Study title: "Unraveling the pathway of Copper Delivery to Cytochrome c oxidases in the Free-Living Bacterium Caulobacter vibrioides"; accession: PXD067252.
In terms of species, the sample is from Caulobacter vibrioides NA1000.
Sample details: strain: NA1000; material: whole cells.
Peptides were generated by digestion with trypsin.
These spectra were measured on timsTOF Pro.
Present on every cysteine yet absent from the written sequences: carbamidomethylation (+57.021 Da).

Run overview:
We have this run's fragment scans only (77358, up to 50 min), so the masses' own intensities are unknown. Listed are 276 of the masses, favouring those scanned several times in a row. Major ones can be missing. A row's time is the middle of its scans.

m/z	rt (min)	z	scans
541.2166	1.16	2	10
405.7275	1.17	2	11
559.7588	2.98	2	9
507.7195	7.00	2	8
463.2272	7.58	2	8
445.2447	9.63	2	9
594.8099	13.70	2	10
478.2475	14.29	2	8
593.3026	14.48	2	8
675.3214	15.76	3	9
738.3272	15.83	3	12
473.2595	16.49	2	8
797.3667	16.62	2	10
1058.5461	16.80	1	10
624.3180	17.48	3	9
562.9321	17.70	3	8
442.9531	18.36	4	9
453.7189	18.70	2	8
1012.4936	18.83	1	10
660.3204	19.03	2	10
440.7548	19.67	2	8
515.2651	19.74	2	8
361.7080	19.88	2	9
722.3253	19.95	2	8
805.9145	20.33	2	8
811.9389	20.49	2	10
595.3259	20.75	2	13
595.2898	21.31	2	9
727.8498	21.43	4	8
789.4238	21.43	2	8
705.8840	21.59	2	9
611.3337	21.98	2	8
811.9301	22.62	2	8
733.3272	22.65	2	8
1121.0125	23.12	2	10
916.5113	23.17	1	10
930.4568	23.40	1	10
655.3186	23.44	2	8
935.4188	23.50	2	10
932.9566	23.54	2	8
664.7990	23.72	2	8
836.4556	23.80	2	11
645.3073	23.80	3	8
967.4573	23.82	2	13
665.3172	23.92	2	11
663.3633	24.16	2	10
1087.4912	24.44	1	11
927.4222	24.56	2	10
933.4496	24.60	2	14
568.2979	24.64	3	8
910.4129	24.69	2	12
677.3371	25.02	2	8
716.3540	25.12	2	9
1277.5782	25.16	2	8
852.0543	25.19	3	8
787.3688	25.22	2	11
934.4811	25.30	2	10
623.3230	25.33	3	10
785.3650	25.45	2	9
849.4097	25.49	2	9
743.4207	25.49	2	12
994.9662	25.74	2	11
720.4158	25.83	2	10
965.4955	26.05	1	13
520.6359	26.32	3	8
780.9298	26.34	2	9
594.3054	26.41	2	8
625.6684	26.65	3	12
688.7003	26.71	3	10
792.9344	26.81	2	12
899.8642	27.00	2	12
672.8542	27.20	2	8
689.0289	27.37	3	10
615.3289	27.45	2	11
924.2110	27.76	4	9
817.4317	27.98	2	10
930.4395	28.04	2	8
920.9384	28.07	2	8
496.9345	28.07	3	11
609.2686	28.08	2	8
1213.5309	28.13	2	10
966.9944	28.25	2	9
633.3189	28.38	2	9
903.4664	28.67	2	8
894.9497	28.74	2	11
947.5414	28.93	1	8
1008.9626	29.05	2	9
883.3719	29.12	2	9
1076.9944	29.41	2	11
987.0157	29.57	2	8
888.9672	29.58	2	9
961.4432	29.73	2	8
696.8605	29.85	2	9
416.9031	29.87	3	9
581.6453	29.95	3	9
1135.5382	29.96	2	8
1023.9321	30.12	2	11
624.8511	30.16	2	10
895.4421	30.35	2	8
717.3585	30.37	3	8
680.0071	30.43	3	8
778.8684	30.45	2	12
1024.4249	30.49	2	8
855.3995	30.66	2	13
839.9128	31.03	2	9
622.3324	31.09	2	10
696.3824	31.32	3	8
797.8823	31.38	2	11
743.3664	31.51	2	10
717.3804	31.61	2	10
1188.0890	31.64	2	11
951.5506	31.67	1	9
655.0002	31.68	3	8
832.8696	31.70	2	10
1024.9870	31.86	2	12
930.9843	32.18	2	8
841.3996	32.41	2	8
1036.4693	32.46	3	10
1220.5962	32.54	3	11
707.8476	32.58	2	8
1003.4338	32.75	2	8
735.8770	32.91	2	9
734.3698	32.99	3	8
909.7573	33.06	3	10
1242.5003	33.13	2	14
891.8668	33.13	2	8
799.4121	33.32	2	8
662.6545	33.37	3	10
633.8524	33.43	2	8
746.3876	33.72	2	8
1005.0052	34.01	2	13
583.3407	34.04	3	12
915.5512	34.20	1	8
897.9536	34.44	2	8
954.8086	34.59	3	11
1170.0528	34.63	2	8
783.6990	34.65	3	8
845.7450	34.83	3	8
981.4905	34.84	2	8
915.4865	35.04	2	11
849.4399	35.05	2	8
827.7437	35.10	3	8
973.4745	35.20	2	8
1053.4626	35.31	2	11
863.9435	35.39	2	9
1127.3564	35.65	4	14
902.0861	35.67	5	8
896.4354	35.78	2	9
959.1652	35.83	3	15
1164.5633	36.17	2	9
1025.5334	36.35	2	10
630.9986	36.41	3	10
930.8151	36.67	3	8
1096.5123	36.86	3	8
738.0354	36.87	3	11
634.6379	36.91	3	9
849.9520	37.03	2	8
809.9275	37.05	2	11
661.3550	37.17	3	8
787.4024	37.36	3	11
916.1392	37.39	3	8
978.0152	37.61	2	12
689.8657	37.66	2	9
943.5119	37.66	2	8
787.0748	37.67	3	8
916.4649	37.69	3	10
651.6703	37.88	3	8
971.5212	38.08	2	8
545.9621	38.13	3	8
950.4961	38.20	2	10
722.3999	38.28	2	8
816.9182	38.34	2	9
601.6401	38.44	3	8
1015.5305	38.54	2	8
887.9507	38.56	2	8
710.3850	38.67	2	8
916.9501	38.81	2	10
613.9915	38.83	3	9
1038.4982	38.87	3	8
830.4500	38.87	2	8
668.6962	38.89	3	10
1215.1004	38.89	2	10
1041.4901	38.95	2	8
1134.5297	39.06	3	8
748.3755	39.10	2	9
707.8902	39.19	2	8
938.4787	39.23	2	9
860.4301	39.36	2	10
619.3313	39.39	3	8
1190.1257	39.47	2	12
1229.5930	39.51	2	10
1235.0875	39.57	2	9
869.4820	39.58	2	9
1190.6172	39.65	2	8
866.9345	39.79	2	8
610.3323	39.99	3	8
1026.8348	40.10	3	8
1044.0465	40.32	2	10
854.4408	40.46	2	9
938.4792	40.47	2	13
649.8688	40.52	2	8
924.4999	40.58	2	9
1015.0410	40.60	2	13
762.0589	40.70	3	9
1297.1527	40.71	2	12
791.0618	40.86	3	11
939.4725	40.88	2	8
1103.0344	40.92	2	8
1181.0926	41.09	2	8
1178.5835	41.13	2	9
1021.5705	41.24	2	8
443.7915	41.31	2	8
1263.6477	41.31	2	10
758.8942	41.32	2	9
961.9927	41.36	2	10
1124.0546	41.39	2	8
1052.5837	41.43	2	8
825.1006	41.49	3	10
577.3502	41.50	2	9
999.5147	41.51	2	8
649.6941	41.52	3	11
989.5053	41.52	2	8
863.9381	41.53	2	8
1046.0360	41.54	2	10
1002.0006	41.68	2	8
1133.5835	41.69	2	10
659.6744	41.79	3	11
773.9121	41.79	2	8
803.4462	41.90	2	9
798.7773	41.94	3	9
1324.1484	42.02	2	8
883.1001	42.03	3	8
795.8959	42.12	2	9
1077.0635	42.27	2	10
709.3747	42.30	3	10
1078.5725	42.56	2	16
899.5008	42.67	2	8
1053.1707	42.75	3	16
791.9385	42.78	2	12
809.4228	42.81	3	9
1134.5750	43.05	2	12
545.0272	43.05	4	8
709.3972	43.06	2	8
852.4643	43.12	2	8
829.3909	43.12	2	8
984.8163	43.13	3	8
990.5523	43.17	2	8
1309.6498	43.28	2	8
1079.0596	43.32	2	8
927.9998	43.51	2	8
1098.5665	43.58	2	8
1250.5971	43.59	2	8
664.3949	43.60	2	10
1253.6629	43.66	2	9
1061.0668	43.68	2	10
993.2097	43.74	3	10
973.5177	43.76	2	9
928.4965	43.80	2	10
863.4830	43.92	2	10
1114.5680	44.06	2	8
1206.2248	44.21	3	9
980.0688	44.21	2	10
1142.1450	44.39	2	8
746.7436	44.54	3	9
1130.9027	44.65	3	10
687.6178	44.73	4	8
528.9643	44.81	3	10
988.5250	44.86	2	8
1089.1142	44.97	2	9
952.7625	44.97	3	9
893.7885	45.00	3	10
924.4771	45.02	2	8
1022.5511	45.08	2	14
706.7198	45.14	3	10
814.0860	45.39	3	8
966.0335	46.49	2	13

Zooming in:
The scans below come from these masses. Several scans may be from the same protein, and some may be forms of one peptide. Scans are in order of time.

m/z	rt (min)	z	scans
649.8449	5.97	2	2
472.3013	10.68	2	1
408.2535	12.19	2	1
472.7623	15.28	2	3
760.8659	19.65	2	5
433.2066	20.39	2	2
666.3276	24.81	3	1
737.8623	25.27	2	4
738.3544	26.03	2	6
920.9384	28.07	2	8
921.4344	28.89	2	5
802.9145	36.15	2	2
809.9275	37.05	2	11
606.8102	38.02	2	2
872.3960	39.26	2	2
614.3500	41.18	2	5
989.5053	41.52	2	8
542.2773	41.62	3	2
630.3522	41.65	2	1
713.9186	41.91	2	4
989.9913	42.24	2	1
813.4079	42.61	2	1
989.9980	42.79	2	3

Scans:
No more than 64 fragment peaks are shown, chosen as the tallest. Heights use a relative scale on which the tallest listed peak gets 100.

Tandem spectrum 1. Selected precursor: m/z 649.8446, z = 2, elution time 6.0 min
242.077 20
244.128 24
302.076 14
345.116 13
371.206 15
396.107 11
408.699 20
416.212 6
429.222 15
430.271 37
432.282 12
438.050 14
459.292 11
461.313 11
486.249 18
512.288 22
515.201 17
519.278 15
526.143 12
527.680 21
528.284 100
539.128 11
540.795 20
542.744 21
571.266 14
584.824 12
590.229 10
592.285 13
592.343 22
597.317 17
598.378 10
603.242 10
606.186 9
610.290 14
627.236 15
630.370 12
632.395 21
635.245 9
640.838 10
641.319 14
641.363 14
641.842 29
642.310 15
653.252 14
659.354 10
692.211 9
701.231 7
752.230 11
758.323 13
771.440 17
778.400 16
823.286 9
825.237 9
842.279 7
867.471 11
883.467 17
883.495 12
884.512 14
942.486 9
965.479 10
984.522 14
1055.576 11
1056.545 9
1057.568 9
Putative peptide: DKATNKEHSIR, fairly confident, 90%
Assignments: b2 at 244.128, b4 at 416.212, y4 at 512.288, y9-18^2 at 519.278, y9^2 at 528.284, parent-18^2 at 640.838, parent-17^2 at 641.319, y7 at 883.467, y8 at 984.522, y9 at 1055.576

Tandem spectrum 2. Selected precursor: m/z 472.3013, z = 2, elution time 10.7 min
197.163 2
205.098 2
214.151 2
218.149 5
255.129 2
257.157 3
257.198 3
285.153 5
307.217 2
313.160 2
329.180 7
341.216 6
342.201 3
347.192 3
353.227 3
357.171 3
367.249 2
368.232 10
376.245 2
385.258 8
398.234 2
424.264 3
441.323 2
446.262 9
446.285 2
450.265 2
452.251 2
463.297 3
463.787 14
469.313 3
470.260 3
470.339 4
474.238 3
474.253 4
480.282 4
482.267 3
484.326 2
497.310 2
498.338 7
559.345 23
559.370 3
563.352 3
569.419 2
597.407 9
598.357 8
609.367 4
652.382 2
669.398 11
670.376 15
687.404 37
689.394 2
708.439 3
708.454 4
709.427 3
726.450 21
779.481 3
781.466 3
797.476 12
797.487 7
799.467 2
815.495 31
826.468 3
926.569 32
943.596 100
Putative peptide: KKQLVEAK, confident, 99%
Assignments: y2 at 218.149, b2 at 257.198, y3-18 at 329.180, internal QLV at 341.216, internal LVE at 342.201, y3 at 347.192, b3-18 at 367.249, b3-17 at 368.232, b3 at 385.258, y4 at 446.262, parent-18^2 at 463.297, parent-17^2 at 463.787, internal KQLV at 469.313, internal QLVE at 470.260, b4 at 498.338, y5 at 559.345, b5 at 597.407, y6-18 at 669.398, y6-17 at 670.376, y6 at 687.404, b6-18 at 708.439, b6-17 at 709.427, b6 at 726.450, b7-18 at 779.481, b7 at 797.487, y7 at 815.495, parent at 943.596

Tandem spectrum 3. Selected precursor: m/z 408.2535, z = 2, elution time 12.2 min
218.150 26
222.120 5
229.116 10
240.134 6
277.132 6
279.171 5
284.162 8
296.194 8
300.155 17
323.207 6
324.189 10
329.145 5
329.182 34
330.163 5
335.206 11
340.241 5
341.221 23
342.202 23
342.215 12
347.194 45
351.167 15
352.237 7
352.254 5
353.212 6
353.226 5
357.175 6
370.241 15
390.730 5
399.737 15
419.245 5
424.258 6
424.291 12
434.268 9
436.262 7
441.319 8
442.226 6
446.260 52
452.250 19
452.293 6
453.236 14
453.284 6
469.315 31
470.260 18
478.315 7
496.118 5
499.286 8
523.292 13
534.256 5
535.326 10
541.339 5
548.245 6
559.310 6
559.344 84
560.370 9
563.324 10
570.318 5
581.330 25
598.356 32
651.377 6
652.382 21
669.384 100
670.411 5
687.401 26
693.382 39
Against scan 2, the neutral mass is about 128.10 Da lighter. Recurring here: that scan's y2, y3, y4, y5 and y6. Shifted by that mass: that scan's b4 to 370.241 (b3 here), b5 to 469.315 (b4 here), b6 to 598.356 (b5 here), b7 to 669.384 (b6 here).
Putative peptide: KQLVEAK, confident, 99%
Assignments: y2 at 218.150, internal VE at 229.116, b2-17 at 240.134, internal VEA at 300.155, internal LVE-18 at 324.189, y3-18 at 329.182, y3-17 at 330.163, b6^2 at 335.206, internal QLV at 341.221, internal LVE at 342.202, y3 at 347.194, b3-18 at 352.237, b3-17 at 353.212, b3 at 370.241, parent-17^2 at 399.737, a4 at 441.319, y4 at 446.260, b4-17 at 452.293, b4 at 469.315, internal QLVE at 470.260, y5-18 at 541.339, y5 at 559.344, b5-17 at 581.330, b5 at 598.356, b6-18 at 651.377, b6 at 669.384, y6 at 687.401

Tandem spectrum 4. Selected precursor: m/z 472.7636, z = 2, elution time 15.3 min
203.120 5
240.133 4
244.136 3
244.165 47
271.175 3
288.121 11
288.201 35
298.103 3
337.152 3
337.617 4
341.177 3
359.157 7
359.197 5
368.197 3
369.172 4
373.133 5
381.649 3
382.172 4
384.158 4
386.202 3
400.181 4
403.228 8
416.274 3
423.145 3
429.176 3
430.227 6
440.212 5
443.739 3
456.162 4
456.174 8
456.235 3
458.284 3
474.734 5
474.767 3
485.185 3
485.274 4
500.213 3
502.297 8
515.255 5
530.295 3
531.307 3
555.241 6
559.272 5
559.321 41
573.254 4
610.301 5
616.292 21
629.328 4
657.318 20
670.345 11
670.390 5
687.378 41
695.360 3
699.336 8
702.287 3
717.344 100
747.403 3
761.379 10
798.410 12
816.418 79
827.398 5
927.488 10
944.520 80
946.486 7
Putative peptide: KEQGVDLR, confident, 99%
Assignments: b2-18 at 240.133, y2-17 at 271.175, y2 at 288.201, b3-18 at 368.197, b3-17 at 369.172, b3 at 386.202, internal QGVD at 400.181, y3 at 403.228, y4-17 at 485.274, y4 at 502.297, y5 at 559.321, a6 at 629.328, b6 at 657.318, y6-17 at 670.345, y6 at 687.378, y7-18 at 798.410, y7 at 816.418, parent at 944.520

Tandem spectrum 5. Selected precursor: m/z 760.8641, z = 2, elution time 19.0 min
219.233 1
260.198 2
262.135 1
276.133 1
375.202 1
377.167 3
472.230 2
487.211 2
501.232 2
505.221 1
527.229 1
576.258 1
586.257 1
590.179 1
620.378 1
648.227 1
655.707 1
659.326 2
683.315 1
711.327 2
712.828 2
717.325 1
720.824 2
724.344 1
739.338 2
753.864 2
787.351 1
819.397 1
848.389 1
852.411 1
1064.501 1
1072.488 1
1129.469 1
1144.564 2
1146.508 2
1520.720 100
Putative peptide: VFQGERPMAQDN[Deamidated]K, leaning, 75%; something unlisted, doubtful, 25%
Assignments: y2 at 262.135, b3 at 375.202, y3 at 377.167, y4-18 at 487.211, y4 at 505.221, y5 at 576.258, y12^2 at 711.327, y9-17 at 1072.488, y10-17 at 1129.469, b10 at 1144.564, y10 at 1146.508

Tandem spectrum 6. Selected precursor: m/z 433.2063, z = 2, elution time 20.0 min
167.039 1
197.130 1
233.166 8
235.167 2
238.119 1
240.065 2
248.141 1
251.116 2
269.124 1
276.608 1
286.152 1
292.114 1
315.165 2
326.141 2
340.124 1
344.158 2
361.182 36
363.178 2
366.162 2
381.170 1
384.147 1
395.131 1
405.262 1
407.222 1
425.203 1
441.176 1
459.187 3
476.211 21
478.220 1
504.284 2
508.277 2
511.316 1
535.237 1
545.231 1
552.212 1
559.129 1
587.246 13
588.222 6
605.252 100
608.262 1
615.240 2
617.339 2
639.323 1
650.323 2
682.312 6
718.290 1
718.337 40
Putative peptide: FLEDGER, confident, 99%
Assignments: a2 at 233.166, y2-18 at 286.152, y3-17 at 344.158, y3 at 361.182, y4-17 at 459.187, y4 at 476.211, y5-18 at 587.246, y5-17 at 588.222, y5 at 605.252, y6 at 718.337

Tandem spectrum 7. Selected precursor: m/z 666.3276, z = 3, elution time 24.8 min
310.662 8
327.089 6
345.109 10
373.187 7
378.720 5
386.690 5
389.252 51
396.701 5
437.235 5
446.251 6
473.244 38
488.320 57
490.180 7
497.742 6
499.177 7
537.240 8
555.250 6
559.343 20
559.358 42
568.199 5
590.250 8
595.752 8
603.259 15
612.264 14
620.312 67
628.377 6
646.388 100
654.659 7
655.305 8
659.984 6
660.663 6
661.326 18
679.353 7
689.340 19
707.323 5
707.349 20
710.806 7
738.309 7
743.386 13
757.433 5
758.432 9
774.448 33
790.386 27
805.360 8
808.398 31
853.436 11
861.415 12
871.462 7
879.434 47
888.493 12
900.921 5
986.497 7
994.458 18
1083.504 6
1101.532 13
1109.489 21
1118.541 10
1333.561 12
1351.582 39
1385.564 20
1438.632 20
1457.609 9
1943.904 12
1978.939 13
Putative peptide: RSQTFSTADDNQSAVTIR, confident, 99%
Assignments: b5^2 at 310.662, y7-18^2 at 378.720, y3 at 389.252, b4 at 473.244, y4 at 488.320, b9^2 at 497.742, b10^2 at 555.250, y5 at 559.358, b11-18^2 at 603.259, b11^2 at 612.264, b5 at 620.312, y6-18 at 628.377, y6 at 646.388, parent-17^3 at 660.663, a6 at 679.353, y13^2 at 689.340, b6 at 707.349, b13-18^2 at 710.806, y7-17 at 757.433, y7 at 774.448, b7-18 at 790.386, b7 at 808.398, b8-18 at 861.415, y8-17 at 871.462, b8 at 879.434, y8 at 888.493, y9-17 at 986.497, b9 at 994.458, y10-17 at 1101.532, b10 at 1109.489, y10 at 1118.541, b12-18 at 1333.561, b12 at 1351.582, b13 at 1438.632

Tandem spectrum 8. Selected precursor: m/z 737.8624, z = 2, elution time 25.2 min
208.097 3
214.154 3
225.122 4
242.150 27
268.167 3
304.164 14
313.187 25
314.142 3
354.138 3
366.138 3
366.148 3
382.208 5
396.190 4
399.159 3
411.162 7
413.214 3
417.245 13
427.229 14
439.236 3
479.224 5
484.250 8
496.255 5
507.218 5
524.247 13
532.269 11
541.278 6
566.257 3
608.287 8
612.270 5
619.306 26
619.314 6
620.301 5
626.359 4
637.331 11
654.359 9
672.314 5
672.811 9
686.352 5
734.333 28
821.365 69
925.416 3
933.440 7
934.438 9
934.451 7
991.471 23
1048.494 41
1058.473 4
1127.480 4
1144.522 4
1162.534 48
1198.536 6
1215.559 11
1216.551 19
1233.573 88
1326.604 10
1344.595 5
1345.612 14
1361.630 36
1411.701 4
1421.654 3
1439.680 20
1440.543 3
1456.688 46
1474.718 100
Putative peptide: IQANGGLSDSDIER, confident, 99%
Assignments: a2 at 214.154, b2-17 at 225.122, b2 at 242.150, y2 at 304.164, b3 at 313.187, y3 at 417.245, b4 at 427.229, b5 at 484.250, b6-17 at 524.247, y4 at 532.269, b6 at 541.278, y12-18^2 at 608.287, y5 at 619.306, a7 at 626.359, b7-17 at 637.331, b7 at 654.359, y13-18^2 at 672.314, y13-17^2 at 672.811, y6 at 734.333, y7 at 821.365, y8 at 934.451, y9 at 991.471, y10 at 1048.494, b11 at 1058.473, y11-18 at 1144.522, y11 at 1162.534, y12-18 at 1215.559, y12-17 at 1216.551, y12 at 1233.573, y13-17 at 1344.595, y13 at 1361.630, parent at 1474.718

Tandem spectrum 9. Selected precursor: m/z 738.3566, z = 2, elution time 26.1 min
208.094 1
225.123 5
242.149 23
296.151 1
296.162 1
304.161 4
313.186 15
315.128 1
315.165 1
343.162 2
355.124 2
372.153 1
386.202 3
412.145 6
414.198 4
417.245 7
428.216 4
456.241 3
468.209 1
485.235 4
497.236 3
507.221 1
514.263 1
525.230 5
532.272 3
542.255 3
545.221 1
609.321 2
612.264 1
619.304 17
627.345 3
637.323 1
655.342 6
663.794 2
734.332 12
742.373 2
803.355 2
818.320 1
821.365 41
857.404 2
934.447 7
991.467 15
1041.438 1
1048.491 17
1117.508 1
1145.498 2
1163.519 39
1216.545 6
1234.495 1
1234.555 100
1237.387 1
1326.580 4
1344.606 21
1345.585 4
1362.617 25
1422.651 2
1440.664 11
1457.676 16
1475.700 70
Relative to scan 8, the neutral mass is about 0.99 Da heavier. The peaks in common include scan 8's y3, y4, y5, y6, y7, y8, y9 and y10. Moved by the same mass: scan 8's b4 to 428.216, b5 to 485.235, b6 to 542.255, b7 to 655.342, y11 to 1163.519.
Putative peptide: IQAN[Deamidated]GGLSDSDIER, confident, 99%
Assignments: b2-17 at 225.123, b2 at 242.149, b3-17 at 296.162, y2 at 304.161, b3 at 313.186, internal QAN[Deamidated] at 315.128, internal GGLS at 315.165, internal N[Deamidated]GGL at 343.162, internal QAN[Deamidated]G at 372.153, y3 at 417.245, b4 at 428.216, b5-17 at 468.209, b5 at 485.235, y4-18 at 514.263, b6-17 at 525.230, y4 at 532.272, b6 at 542.255, y5 at 619.304, a7 at 627.345, b7-18 at 637.323, b7 at 655.342, y6 at 734.332, b8 at 742.373, y7-18 at 803.355, y7 at 821.365, b9 at 857.404, y8 at 934.447, y9 at 991.467, b11-18 at 1041.438, y10 at 1048.491, y11-18 at 1145.498, y11 at 1163.519, y12-18 at 1216.545, y12 at 1234.555, y13-18 at 1344.606, y13-17 at 1345.585, y13 at 1362.617, parent at 1475.700

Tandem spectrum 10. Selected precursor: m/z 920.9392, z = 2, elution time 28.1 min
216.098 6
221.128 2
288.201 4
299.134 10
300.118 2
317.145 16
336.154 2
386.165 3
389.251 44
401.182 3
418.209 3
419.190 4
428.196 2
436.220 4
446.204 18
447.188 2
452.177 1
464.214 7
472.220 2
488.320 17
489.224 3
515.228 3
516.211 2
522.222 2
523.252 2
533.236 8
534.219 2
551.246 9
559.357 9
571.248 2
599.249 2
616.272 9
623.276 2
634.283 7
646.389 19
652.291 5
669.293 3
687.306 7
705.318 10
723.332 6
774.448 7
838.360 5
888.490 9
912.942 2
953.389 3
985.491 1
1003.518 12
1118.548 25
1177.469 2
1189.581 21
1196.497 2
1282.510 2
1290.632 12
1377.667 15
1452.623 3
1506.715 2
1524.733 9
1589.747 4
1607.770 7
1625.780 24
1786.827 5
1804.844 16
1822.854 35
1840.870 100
Relative to scan 7, the neutral mass is about 156.10 Da lighter. The peaks in common include that scan's y3, y4, y5, y6, y7, y8 and y10. Shifted by that mass: that scan's b4 to 317.145 (b3 here), b5 to 464.214 (b4 here), b6 to 551.246 (b5 here), b7 to 652.291 (b6 here), b8 to 723.332 (b7 here).
Putative peptide: SQTFSTADDNQSAVTIR, confident, 99%
Assignments: b2 at 216.098, y2 at 288.201, b3-18 at 299.134, b3-17 at 300.118, b3 at 317.145, internal TFS at 336.154, y3 at 389.251, a4 at 436.220, b4-18 at 446.204, b4-17 at 447.188, b4 at 464.214, y4 at 488.320, a5 at 523.252, b5-18 at 533.236, b5-17 at 534.219, b5 at 551.246, y5 at 559.357, b6-18 at 634.283, y6 at 646.389, b6 at 652.291, b7-18 at 705.318, b7 at 723.332, y7 at 774.448, b8 at 838.360, y8 at 888.490, b9 at 953.389, y9 at 1003.518, y10 at 1118.548, b11-18 at 1177.469, y11 at 1189.581, b12 at 1282.510, y12 at 1290.632, y13 at 1377.667, b14 at 1452.623, y14-18 at 1506.715, y14 at 1524.733, y15-18 at 1607.770, y15 at 1625.780, parent at 1840.870

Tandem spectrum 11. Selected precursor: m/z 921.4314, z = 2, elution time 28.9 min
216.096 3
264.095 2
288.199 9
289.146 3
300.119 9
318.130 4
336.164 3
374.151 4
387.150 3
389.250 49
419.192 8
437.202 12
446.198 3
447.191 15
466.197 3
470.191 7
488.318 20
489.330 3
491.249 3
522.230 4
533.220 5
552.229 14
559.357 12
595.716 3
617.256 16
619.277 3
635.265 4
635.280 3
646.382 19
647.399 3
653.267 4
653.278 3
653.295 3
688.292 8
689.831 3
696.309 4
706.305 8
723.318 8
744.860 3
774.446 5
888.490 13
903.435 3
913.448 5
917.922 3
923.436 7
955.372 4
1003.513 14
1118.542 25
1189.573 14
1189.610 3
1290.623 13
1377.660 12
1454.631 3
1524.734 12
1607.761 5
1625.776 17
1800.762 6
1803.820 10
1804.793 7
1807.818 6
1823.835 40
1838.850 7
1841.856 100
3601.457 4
Against scan 10, this peptide measures about 0.98 Da heavier. Shared peaks include scan 10's y8, y9, y10, y11, y12, y13, y14 and y15. Shifted by that mass: that scan's b3 to 318.130, b5 to 552.229, b6 to 653.278.
Putative peptide: SQ[Deamidated]TFSTADDNQSAVTIR, fairly confident, 95%
Assignments: internal QS at 216.096, y2 at 288.199, b3-18 at 300.119, b3 at 318.130, y3 at 389.250, internal TFST at 437.202, b4-18 at 447.191, y4 at 488.318, b5 at 552.229, y5 at 559.357, b6-18 at 635.265, y6 at 646.382, b6 at 653.278, b7-18 at 706.305, y7 at 774.446, y8 at 888.490, y9 at 1003.513, y10 at 1118.542, y11 at 1189.573, y12 at 1290.623, y13 at 1377.660, y14 at 1524.734, y15-18 at 1607.761, y15 at 1625.776, parent at 1841.856

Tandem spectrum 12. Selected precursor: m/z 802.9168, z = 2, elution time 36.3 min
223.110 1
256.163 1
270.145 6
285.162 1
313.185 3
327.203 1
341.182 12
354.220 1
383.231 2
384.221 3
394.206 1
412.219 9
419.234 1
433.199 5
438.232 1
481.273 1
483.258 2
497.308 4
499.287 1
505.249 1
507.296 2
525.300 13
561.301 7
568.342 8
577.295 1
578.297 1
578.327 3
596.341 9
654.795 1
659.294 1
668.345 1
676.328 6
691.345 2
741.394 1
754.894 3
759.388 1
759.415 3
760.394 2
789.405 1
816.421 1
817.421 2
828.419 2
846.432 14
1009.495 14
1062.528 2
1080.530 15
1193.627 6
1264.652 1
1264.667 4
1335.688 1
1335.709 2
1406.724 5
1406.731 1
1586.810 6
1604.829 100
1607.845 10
Putative peptide: PTAAALAYGLDKNDGK, confident, 99%
Assignments: internal AAL at 256.163, b3 at 270.145, a4 at 313.185, internal AAAL at 327.203, b4 at 341.182, a5 at 384.221, b5-18 at 394.206, b5 at 412.219, y4 at 433.199, a6 at 497.308, y9^2 at 505.249, b6-18 at 507.296, b6 at 525.300, y5 at 561.301, a7 at 568.342, b12-17^2 at 578.297, b7-18 at 578.327, b7 at 596.341, y6-17 at 659.294, y13^2 at 668.345, y6 at 676.328, b8-18 at 741.394, b8 at 759.415, y7 at 789.405, b9 at 816.421, y8-18 at 828.419, y8 at 846.432, y9 at 1009.495, y10-18 at 1062.528, y10 at 1080.530, y11 at 1193.627, y12 at 1264.652, y13 at 1335.688, y14 at 1406.724, parent at 1604.829

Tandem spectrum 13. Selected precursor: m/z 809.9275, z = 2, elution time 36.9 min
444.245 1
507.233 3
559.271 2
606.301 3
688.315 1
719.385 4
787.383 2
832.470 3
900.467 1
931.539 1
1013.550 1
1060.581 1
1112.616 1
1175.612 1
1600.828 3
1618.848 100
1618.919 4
Putative peptide: KSDIDEVILVGGMSR, confident, 99%
Assignments: b4 at 444.245, y5 at 507.233, b5 at 559.271, y6 at 606.301, b6 at 688.315, y7 at 719.385, b7 at 787.383, y8 at 832.470, b8 at 900.467, y9 at 931.539, b9 at 1013.550, y10 at 1060.581, b10 at 1112.616, y11 at 1175.612, parent at 1618.848

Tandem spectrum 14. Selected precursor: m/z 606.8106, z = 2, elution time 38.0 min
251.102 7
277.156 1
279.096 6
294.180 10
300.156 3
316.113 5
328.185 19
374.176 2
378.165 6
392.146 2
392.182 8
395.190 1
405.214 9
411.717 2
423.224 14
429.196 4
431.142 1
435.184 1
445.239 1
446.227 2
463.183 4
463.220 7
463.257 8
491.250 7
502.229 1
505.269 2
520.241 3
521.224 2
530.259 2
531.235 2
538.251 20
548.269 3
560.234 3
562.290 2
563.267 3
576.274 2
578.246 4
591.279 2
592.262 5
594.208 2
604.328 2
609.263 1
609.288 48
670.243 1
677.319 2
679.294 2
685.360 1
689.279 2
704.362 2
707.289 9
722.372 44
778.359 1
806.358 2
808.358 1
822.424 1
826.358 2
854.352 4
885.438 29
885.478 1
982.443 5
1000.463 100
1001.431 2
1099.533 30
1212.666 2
Putative peptide: IVDYLADEFK, confident, 99%
Assignments: internal DY-28 at 251.102, y2-17 at 277.156, internal DY at 279.096, y2 at 294.180, internal LAD at 300.156, internal ADE at 316.113, b3 at 328.185, internal VDY at 378.165, internal DEF at 392.146, internal DYL at 392.182, y3-18 at 405.214, y3 at 423.224, internal LADE at 429.196, internal ADEF at 463.183, internal DYLA at 463.220, a4 at 463.257, b4 at 491.250, y4-18 at 520.241, y4-17 at 521.224, y4 at 538.251, y5-18 at 591.279, y5-17 at 592.262, b5 at 604.328, y5 at 609.288, y6-18 at 704.362, y6 at 722.372, y7 at 885.438, y8-18 at 982.443, y8 at 1000.463, y9 at 1099.533

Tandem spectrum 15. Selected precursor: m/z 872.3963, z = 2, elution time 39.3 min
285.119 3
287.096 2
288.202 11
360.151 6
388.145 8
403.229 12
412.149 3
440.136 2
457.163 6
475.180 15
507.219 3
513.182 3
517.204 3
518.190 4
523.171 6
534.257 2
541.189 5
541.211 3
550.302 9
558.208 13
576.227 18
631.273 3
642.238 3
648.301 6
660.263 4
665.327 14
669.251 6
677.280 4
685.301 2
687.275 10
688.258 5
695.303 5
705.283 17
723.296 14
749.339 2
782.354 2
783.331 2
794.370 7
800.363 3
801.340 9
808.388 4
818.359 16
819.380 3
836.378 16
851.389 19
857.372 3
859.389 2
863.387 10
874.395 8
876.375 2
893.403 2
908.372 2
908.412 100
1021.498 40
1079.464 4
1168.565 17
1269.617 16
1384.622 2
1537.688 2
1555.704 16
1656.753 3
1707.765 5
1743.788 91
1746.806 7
Putative peptide: STNGDTFLGGEDFDLR, confident, 99%
Assignments: b3-18 at 285.119, y2 at 288.202, b4 at 360.151, internal TNGD at 388.145, y3 at 403.229, b5-18 at 457.163, b5 at 475.180, y4 at 550.302, b6 at 576.227, y5-17 at 648.301, y5 at 665.327, a7 at 695.303, b7-18 at 705.283, b7 at 723.296, y6 at 794.370, a8 at 808.388, b8-18 at 818.359, b8 at 836.378, y7 at 851.389, parent-18^2 at 863.387, b9-17 at 876.375, b9 at 893.403, y8 at 908.412, y9 at 1021.498, b11 at 1079.464, y10 at 1168.565, y11 at 1269.617, y14-18 at 1537.688, y14 at 1555.704, y15 at 1656.753, parent at 1743.788

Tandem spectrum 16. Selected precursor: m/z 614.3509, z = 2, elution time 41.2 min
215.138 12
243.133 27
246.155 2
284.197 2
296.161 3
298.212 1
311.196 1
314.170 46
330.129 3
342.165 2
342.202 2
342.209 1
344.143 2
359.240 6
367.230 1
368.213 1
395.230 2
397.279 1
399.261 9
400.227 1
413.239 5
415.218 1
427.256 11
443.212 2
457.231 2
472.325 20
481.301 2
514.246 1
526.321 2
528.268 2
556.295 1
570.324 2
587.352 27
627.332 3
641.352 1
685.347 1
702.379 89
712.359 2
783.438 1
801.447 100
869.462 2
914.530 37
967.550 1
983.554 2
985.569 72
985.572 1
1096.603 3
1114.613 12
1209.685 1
Putative peptide: LEALVDDLIAR, confident, 99%
Assignments: a2 at 215.138, b2 at 243.133, y2 at 246.155, internal ALV at 284.197, b3-18 at 296.161, internal LIA at 298.212, b3 at 314.170, internal VDD at 330.129, internal DLI at 342.202, internal DDL at 344.143, y3 at 359.240, a4 at 399.261, internal EALV at 413.239, b4 at 427.256, internal LVDD at 443.212, internal DDLI at 457.231, y4 at 472.325, b5 at 526.321, y5-17 at 570.324, y5 at 587.352, b6 at 641.352, y6-17 at 685.347, y6 at 702.379, y7-18 at 783.438, y7 at 801.447, b8 at 869.462, y8 at 914.530, y9-18 at 967.550, y9 at 985.569, y10-18 at 1096.603, y10 at 1114.613

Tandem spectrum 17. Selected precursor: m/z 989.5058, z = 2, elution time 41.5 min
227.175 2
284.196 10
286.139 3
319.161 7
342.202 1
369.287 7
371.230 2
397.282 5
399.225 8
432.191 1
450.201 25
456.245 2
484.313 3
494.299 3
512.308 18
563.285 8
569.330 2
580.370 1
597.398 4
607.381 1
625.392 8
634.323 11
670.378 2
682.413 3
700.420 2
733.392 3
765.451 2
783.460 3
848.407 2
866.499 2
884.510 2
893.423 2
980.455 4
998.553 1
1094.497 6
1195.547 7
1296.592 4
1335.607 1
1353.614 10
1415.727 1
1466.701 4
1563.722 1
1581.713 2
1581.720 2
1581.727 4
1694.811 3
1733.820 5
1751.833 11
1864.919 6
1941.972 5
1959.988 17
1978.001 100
Putative peptide: IIGIDLGTTNSCVAIMDGK, confident, 99%
Assignments: b2 at 227.175, b3 at 284.196, internal GID at 286.139, y3 at 319.161, internal IDL at 342.202, a4 at 369.287, b4 at 397.282, internal IGID at 399.225, y4-18 at 432.191, y4 at 450.201, a5 at 484.313, b5-18 at 494.299, b5 at 512.308, y5 at 563.285, a6 at 597.398, b6-18 at 607.381, b6 at 625.392, y6 at 634.323, b7 at 682.413, y7 at 733.392, b8-18 at 765.451, b8 at 783.460, b9-18 at 866.499, b9 at 884.510, y8 at 893.423, y9 at 980.455, b10 at 998.553, y10 at 1094.497, y11 at 1195.547, y12 at 1296.592, y13-18 at 1335.607, y13 at 1353.614, b14 at 1415.727, y14 at 1466.701, y15-18 at 1563.722, y15 at 1581.727, y16 at 1694.811, y17-18 at 1733.820, y17 at 1751.833, y18 at 1864.919, parent at 1978.001

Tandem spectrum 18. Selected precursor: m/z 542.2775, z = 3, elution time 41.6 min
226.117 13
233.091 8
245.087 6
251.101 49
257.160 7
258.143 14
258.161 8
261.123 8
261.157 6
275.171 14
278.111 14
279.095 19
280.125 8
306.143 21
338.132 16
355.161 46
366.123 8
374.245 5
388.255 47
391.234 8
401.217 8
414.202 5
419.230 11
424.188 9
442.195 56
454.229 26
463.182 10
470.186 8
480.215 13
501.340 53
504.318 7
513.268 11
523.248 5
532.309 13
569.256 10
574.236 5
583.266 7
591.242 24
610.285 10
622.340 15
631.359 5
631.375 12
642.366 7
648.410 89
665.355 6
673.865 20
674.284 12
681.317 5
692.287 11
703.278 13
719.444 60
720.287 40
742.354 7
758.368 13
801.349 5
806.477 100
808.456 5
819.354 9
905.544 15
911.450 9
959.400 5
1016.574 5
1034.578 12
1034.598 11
Putative peptide: DYSPQEVSAFILQK, confident, 99%
Assignments: internal PQ at 226.117, a2 at 251.101, y2-18 at 257.160, y2-17 at 258.143, internal FI at 261.157, y2 at 275.171, b2 at 279.095, internal SAF at 306.143, a3 at 338.132, internal PQE at 355.161, b3 at 366.123, internal FIL at 374.245, y3 at 388.255, internal SAFI at 419.230, internal SPQE at 442.195, internal PQEV at 454.229, b4 at 463.182, y4 at 501.340, b5 at 591.242, y5-17 at 631.375, y5 at 648.410, y12-17^2 at 665.355, y12^2 at 673.865, a6 at 692.287, y6 at 719.444, b6 at 720.287, b7-18 at 801.349, y7 at 806.477, b7 at 819.354, y8 at 905.544, b9-18 at 959.400, y9-18 at 1016.574, y9 at 1034.598

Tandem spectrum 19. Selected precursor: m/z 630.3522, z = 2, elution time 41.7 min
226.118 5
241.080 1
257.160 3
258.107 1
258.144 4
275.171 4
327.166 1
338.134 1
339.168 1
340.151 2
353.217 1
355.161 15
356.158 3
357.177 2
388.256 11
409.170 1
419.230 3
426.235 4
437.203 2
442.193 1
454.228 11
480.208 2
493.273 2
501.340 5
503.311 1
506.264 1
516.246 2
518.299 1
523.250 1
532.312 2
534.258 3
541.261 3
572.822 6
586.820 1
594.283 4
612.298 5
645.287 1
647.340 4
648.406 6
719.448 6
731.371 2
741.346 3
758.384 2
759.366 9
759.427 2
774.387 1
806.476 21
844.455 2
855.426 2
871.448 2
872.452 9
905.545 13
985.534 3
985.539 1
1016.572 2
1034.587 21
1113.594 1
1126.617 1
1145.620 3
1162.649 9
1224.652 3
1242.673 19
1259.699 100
Relative to scan 18, the neutral mass is about 365.12 Da lighter. Shared peaks include that scan's y2, y3, y4, y5, y6, y7, y8 and y9. Moved by the same mass: that scan's b5 to 226.118 (b2 here), b6 to 355.161 (b3 here), b7 to 454.228 (b4 here).
Putative peptide: PQEVSAFILQK, confident, 99%
Assignments: b2 at 226.118, y2-18 at 257.160, internal QE at 258.107, y2-17 at 258.144, y2 at 275.171, a3 at 327.166, b3-17 at 338.134, internal QEV-18 at 339.168, b3 at 355.161, internal QEV at 357.177, y3 at 388.256, internal SAFI at 419.230, a4 at 426.235, b4-17 at 437.203, b4 at 454.228, y4 at 501.340, b5-18 at 523.250, b5 at 541.261, y10-18^2 at 572.822, b6-18 at 594.283, b6 at 612.298, y5 at 648.406, y6 at 719.448, a7 at 731.371, b7 at 759.366, y7 at 806.476, a8 at 844.455, b8-17 at 855.426, b8 at 872.452, y8 at 905.545, b9 at 985.534, y9-18 at 1016.572, y9 at 1034.587, b10 at 1113.594, y10-17 at 1145.620, y10 at 1162.649, parent at 1259.699

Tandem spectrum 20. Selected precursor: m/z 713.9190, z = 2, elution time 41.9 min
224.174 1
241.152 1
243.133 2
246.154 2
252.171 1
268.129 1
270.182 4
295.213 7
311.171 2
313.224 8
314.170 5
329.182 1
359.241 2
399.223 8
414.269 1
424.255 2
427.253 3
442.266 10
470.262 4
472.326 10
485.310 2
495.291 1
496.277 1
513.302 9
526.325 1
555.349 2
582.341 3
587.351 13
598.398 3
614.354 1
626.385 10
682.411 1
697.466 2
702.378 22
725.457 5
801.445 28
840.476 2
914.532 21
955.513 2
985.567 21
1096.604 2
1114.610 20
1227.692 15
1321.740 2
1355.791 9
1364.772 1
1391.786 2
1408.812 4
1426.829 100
Against scan 16, this peptide measures about 199.14 Da heavier. The peaks in common include scan 16's y3, y4, y5, y6, y7, y8, y9 and y10. Moved by the same mass: scan 16's b2 to 442.266 (b4 here), b3 to 513.302 (b5 here), b4 to 626.385 (b6 here), b5 to 725.457 (b7 here), b6 to 840.476 (b8 here).
Putative peptide: AKLEALVDDLIAR, confident, 99%
Assignments: internal LE at 243.133, y2 at 246.154, b3-18 at 295.213, b3 at 313.224, internal LEA at 314.170, y3 at 359.241, internal ALVD at 399.223, a4 at 414.269, b4-18 at 424.255, internal LEAL at 427.253, b4 at 442.266, y4 at 472.326, a5 at 485.310, b5-18 at 495.291, b5-17 at 496.277, b5 at 513.302, b11-18^2 at 582.341, y5 at 587.351, y11^2 at 614.354, b6 at 626.385, y6 at 702.378, b7 at 725.457, y7 at 801.445, b8 at 840.476, y8 at 914.532, b9 at 955.513, y9 at 985.567, y10-18 at 1096.604, y10 at 1114.610, y11 at 1227.692, y12 at 1355.791, parent at 1426.829

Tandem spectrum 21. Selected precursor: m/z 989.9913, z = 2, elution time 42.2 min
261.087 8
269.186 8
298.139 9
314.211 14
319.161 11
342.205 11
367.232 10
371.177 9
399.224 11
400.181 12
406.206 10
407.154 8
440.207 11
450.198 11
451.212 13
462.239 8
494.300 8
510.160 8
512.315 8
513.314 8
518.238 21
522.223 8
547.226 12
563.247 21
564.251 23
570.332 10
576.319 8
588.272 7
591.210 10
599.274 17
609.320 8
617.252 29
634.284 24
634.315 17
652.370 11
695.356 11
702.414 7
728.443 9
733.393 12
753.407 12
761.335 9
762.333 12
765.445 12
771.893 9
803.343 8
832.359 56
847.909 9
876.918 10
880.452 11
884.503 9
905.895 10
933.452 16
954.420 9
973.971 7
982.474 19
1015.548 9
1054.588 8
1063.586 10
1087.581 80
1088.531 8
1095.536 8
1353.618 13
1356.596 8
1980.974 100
Putative peptide: IIGIDLGTTNSCVAIMDGK isolated at M+1, tentative, 50%; IIGIDLGTTN[Deamidated]SCVAIMDGK, doubtful, 15%; something unlisted, doubtful, 35%
The extra dalton could be deamidation or an isotope peak.
Assignments (first sequence): y3 at 319.161, y4 at 450.198, b5-18 at 494.300, b5 at 512.315, b5 isotope at 513.314, y6 at 634.315, y7 at 733.393, b8-18 at 765.445, y16^2 at 847.909, b9 at 884.503, y13 at 1353.618

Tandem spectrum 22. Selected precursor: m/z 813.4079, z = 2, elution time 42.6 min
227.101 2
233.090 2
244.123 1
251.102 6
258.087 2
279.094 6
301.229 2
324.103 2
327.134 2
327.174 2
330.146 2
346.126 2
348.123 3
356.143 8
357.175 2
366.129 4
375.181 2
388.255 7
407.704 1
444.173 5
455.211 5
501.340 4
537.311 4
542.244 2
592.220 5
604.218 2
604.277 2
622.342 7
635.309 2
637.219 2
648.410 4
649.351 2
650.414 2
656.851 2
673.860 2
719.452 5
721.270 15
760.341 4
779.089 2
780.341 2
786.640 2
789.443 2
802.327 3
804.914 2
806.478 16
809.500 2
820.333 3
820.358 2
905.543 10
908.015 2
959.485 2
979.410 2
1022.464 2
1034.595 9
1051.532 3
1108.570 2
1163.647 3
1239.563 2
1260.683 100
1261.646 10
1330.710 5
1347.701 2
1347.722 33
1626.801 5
Against scan 18, this peptide measures about 0.99 Da heavier. Shared peaks include that scan's b3, y3, y4, y5, y6, y7, y8 and y9. Shifted by that mass: scan 18's b5 to 592.220, b6 to 721.270, b7 to 820.333.
Putative peptide: DYSPQ[Deamidated]EVSAFILQK, confident, 99%
Assignments: internal PQ[Deamidated] at 227.101, a2 at 251.102, b2 at 279.094, b3-18 at 348.123, internal PQ[Deamidated]E at 356.143, b3 at 366.129, y3 at 388.255, internal PQ[Deamidated]EV at 455.211, y4 at 501.340, internal PQ[Deamidated]EVS at 542.244, b5 at 592.220, y11-17^2 at 622.342, y5 at 648.410, y6 at 719.452, b6 at 721.270, y7-17 at 789.443, b7-18 at 802.327, y7 at 806.478, b7 at 820.333, y8 at 905.543, y9 at 1034.595, y10 at 1163.647, y11 at 1260.683, y12-17 at 1330.710, y12 at 1347.722

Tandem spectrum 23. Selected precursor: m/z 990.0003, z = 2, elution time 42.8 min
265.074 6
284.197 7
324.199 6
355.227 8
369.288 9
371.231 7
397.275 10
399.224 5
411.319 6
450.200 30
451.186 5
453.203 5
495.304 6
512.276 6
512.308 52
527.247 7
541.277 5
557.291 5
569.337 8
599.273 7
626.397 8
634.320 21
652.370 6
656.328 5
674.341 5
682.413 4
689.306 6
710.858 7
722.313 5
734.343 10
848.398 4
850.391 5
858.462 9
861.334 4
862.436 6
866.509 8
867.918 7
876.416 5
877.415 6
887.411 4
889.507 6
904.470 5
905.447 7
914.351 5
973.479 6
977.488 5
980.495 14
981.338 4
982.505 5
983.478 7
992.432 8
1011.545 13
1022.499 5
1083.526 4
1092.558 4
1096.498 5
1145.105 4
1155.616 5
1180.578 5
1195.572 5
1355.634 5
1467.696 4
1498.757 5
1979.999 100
Putative peptide: IIGIDLGTTN[Deamidated]SCVAIMDGK, doubtful, 35%; IIGIDLGTTNSCVAIMDGK isolated at M+1, doubtful, 10%; something unlisted, tentative, 55%
The extra dalton could be deamidation or an isotope peak.
Assignments (first sequence): b3 at 284.197, a4 at 369.288, b4 at 397.275, internal IGID at 399.224, y4 at 450.200, b5 at 512.308, y6 at 634.320, b7 at 682.413, y14^2 at 734.343, y16^2 at 848.398, b9-18 at 866.509, b10-17 at 982.505, y14 at 1467.696

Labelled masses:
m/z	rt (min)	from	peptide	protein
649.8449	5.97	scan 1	DKATNKEHSIR	a variant or close relative of dnaK
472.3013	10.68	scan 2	KKQLVEAK	dnaK
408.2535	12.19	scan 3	KQLVEAK	dnaK
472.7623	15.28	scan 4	KEQGVDLR	dnaK
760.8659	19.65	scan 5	VFQGERPMAQDN[Deamidated]K (uncertain)	dnaK, if the peptide is right
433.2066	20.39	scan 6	FLEDGER	dnaK
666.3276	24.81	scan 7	RSQTFSTADDNQSAVTIR	dnaK
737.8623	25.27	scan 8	IQANGGLSDSDIER	dnaK
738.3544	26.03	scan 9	IQAN[Deamidated]GGLSDSDIER	dnaK
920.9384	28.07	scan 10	SQTFSTADDNQSAVTIR	dnaK
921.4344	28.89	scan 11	SQ[Deamidated]TFSTADDNQSAVTIR	dnaK
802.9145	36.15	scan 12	PTAAALAYGLDKNDGK	dnaK
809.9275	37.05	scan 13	KSDIDEVILVGGMSR	dnaK
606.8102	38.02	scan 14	IVDYLADEFK	dnaK
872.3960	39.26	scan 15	STNGDTFLGGEDFDLR	dnaK
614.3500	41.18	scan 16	LEALVDDLIAR	dnaK
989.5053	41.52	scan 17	IIGIDLGTTNSCVAIMDGK	dnaK
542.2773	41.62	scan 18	DYSPQEVSAFILQK	dnaK
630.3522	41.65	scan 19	PQEVSAFILQK	dnaK
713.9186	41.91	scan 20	AKLEALVDDLIAR	dnaK
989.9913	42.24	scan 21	IIGIDLGTTNSCVAIMDGK isolated at M+1 (only a guess)	dnaK, if the peptide is right
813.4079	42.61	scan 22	DYSPQ[Deamidated]EVSAFILQK	dnaK
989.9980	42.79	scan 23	IIGIDLGTTN[Deamidated]SCVAIMDGK (only a guess)	dnaK, if the peptide is right

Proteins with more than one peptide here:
- Scans 1, 2, 3, 4, 6, 7, 8, 9, 10, 11, 12, 13, 14, 15, 16, 17, 18, 19, 20 and 22: 17 peptides of Chaperone protein DnaK (dnaK, P20442) or of its close relatives. Scans 5, 21 and 23 may belong here too.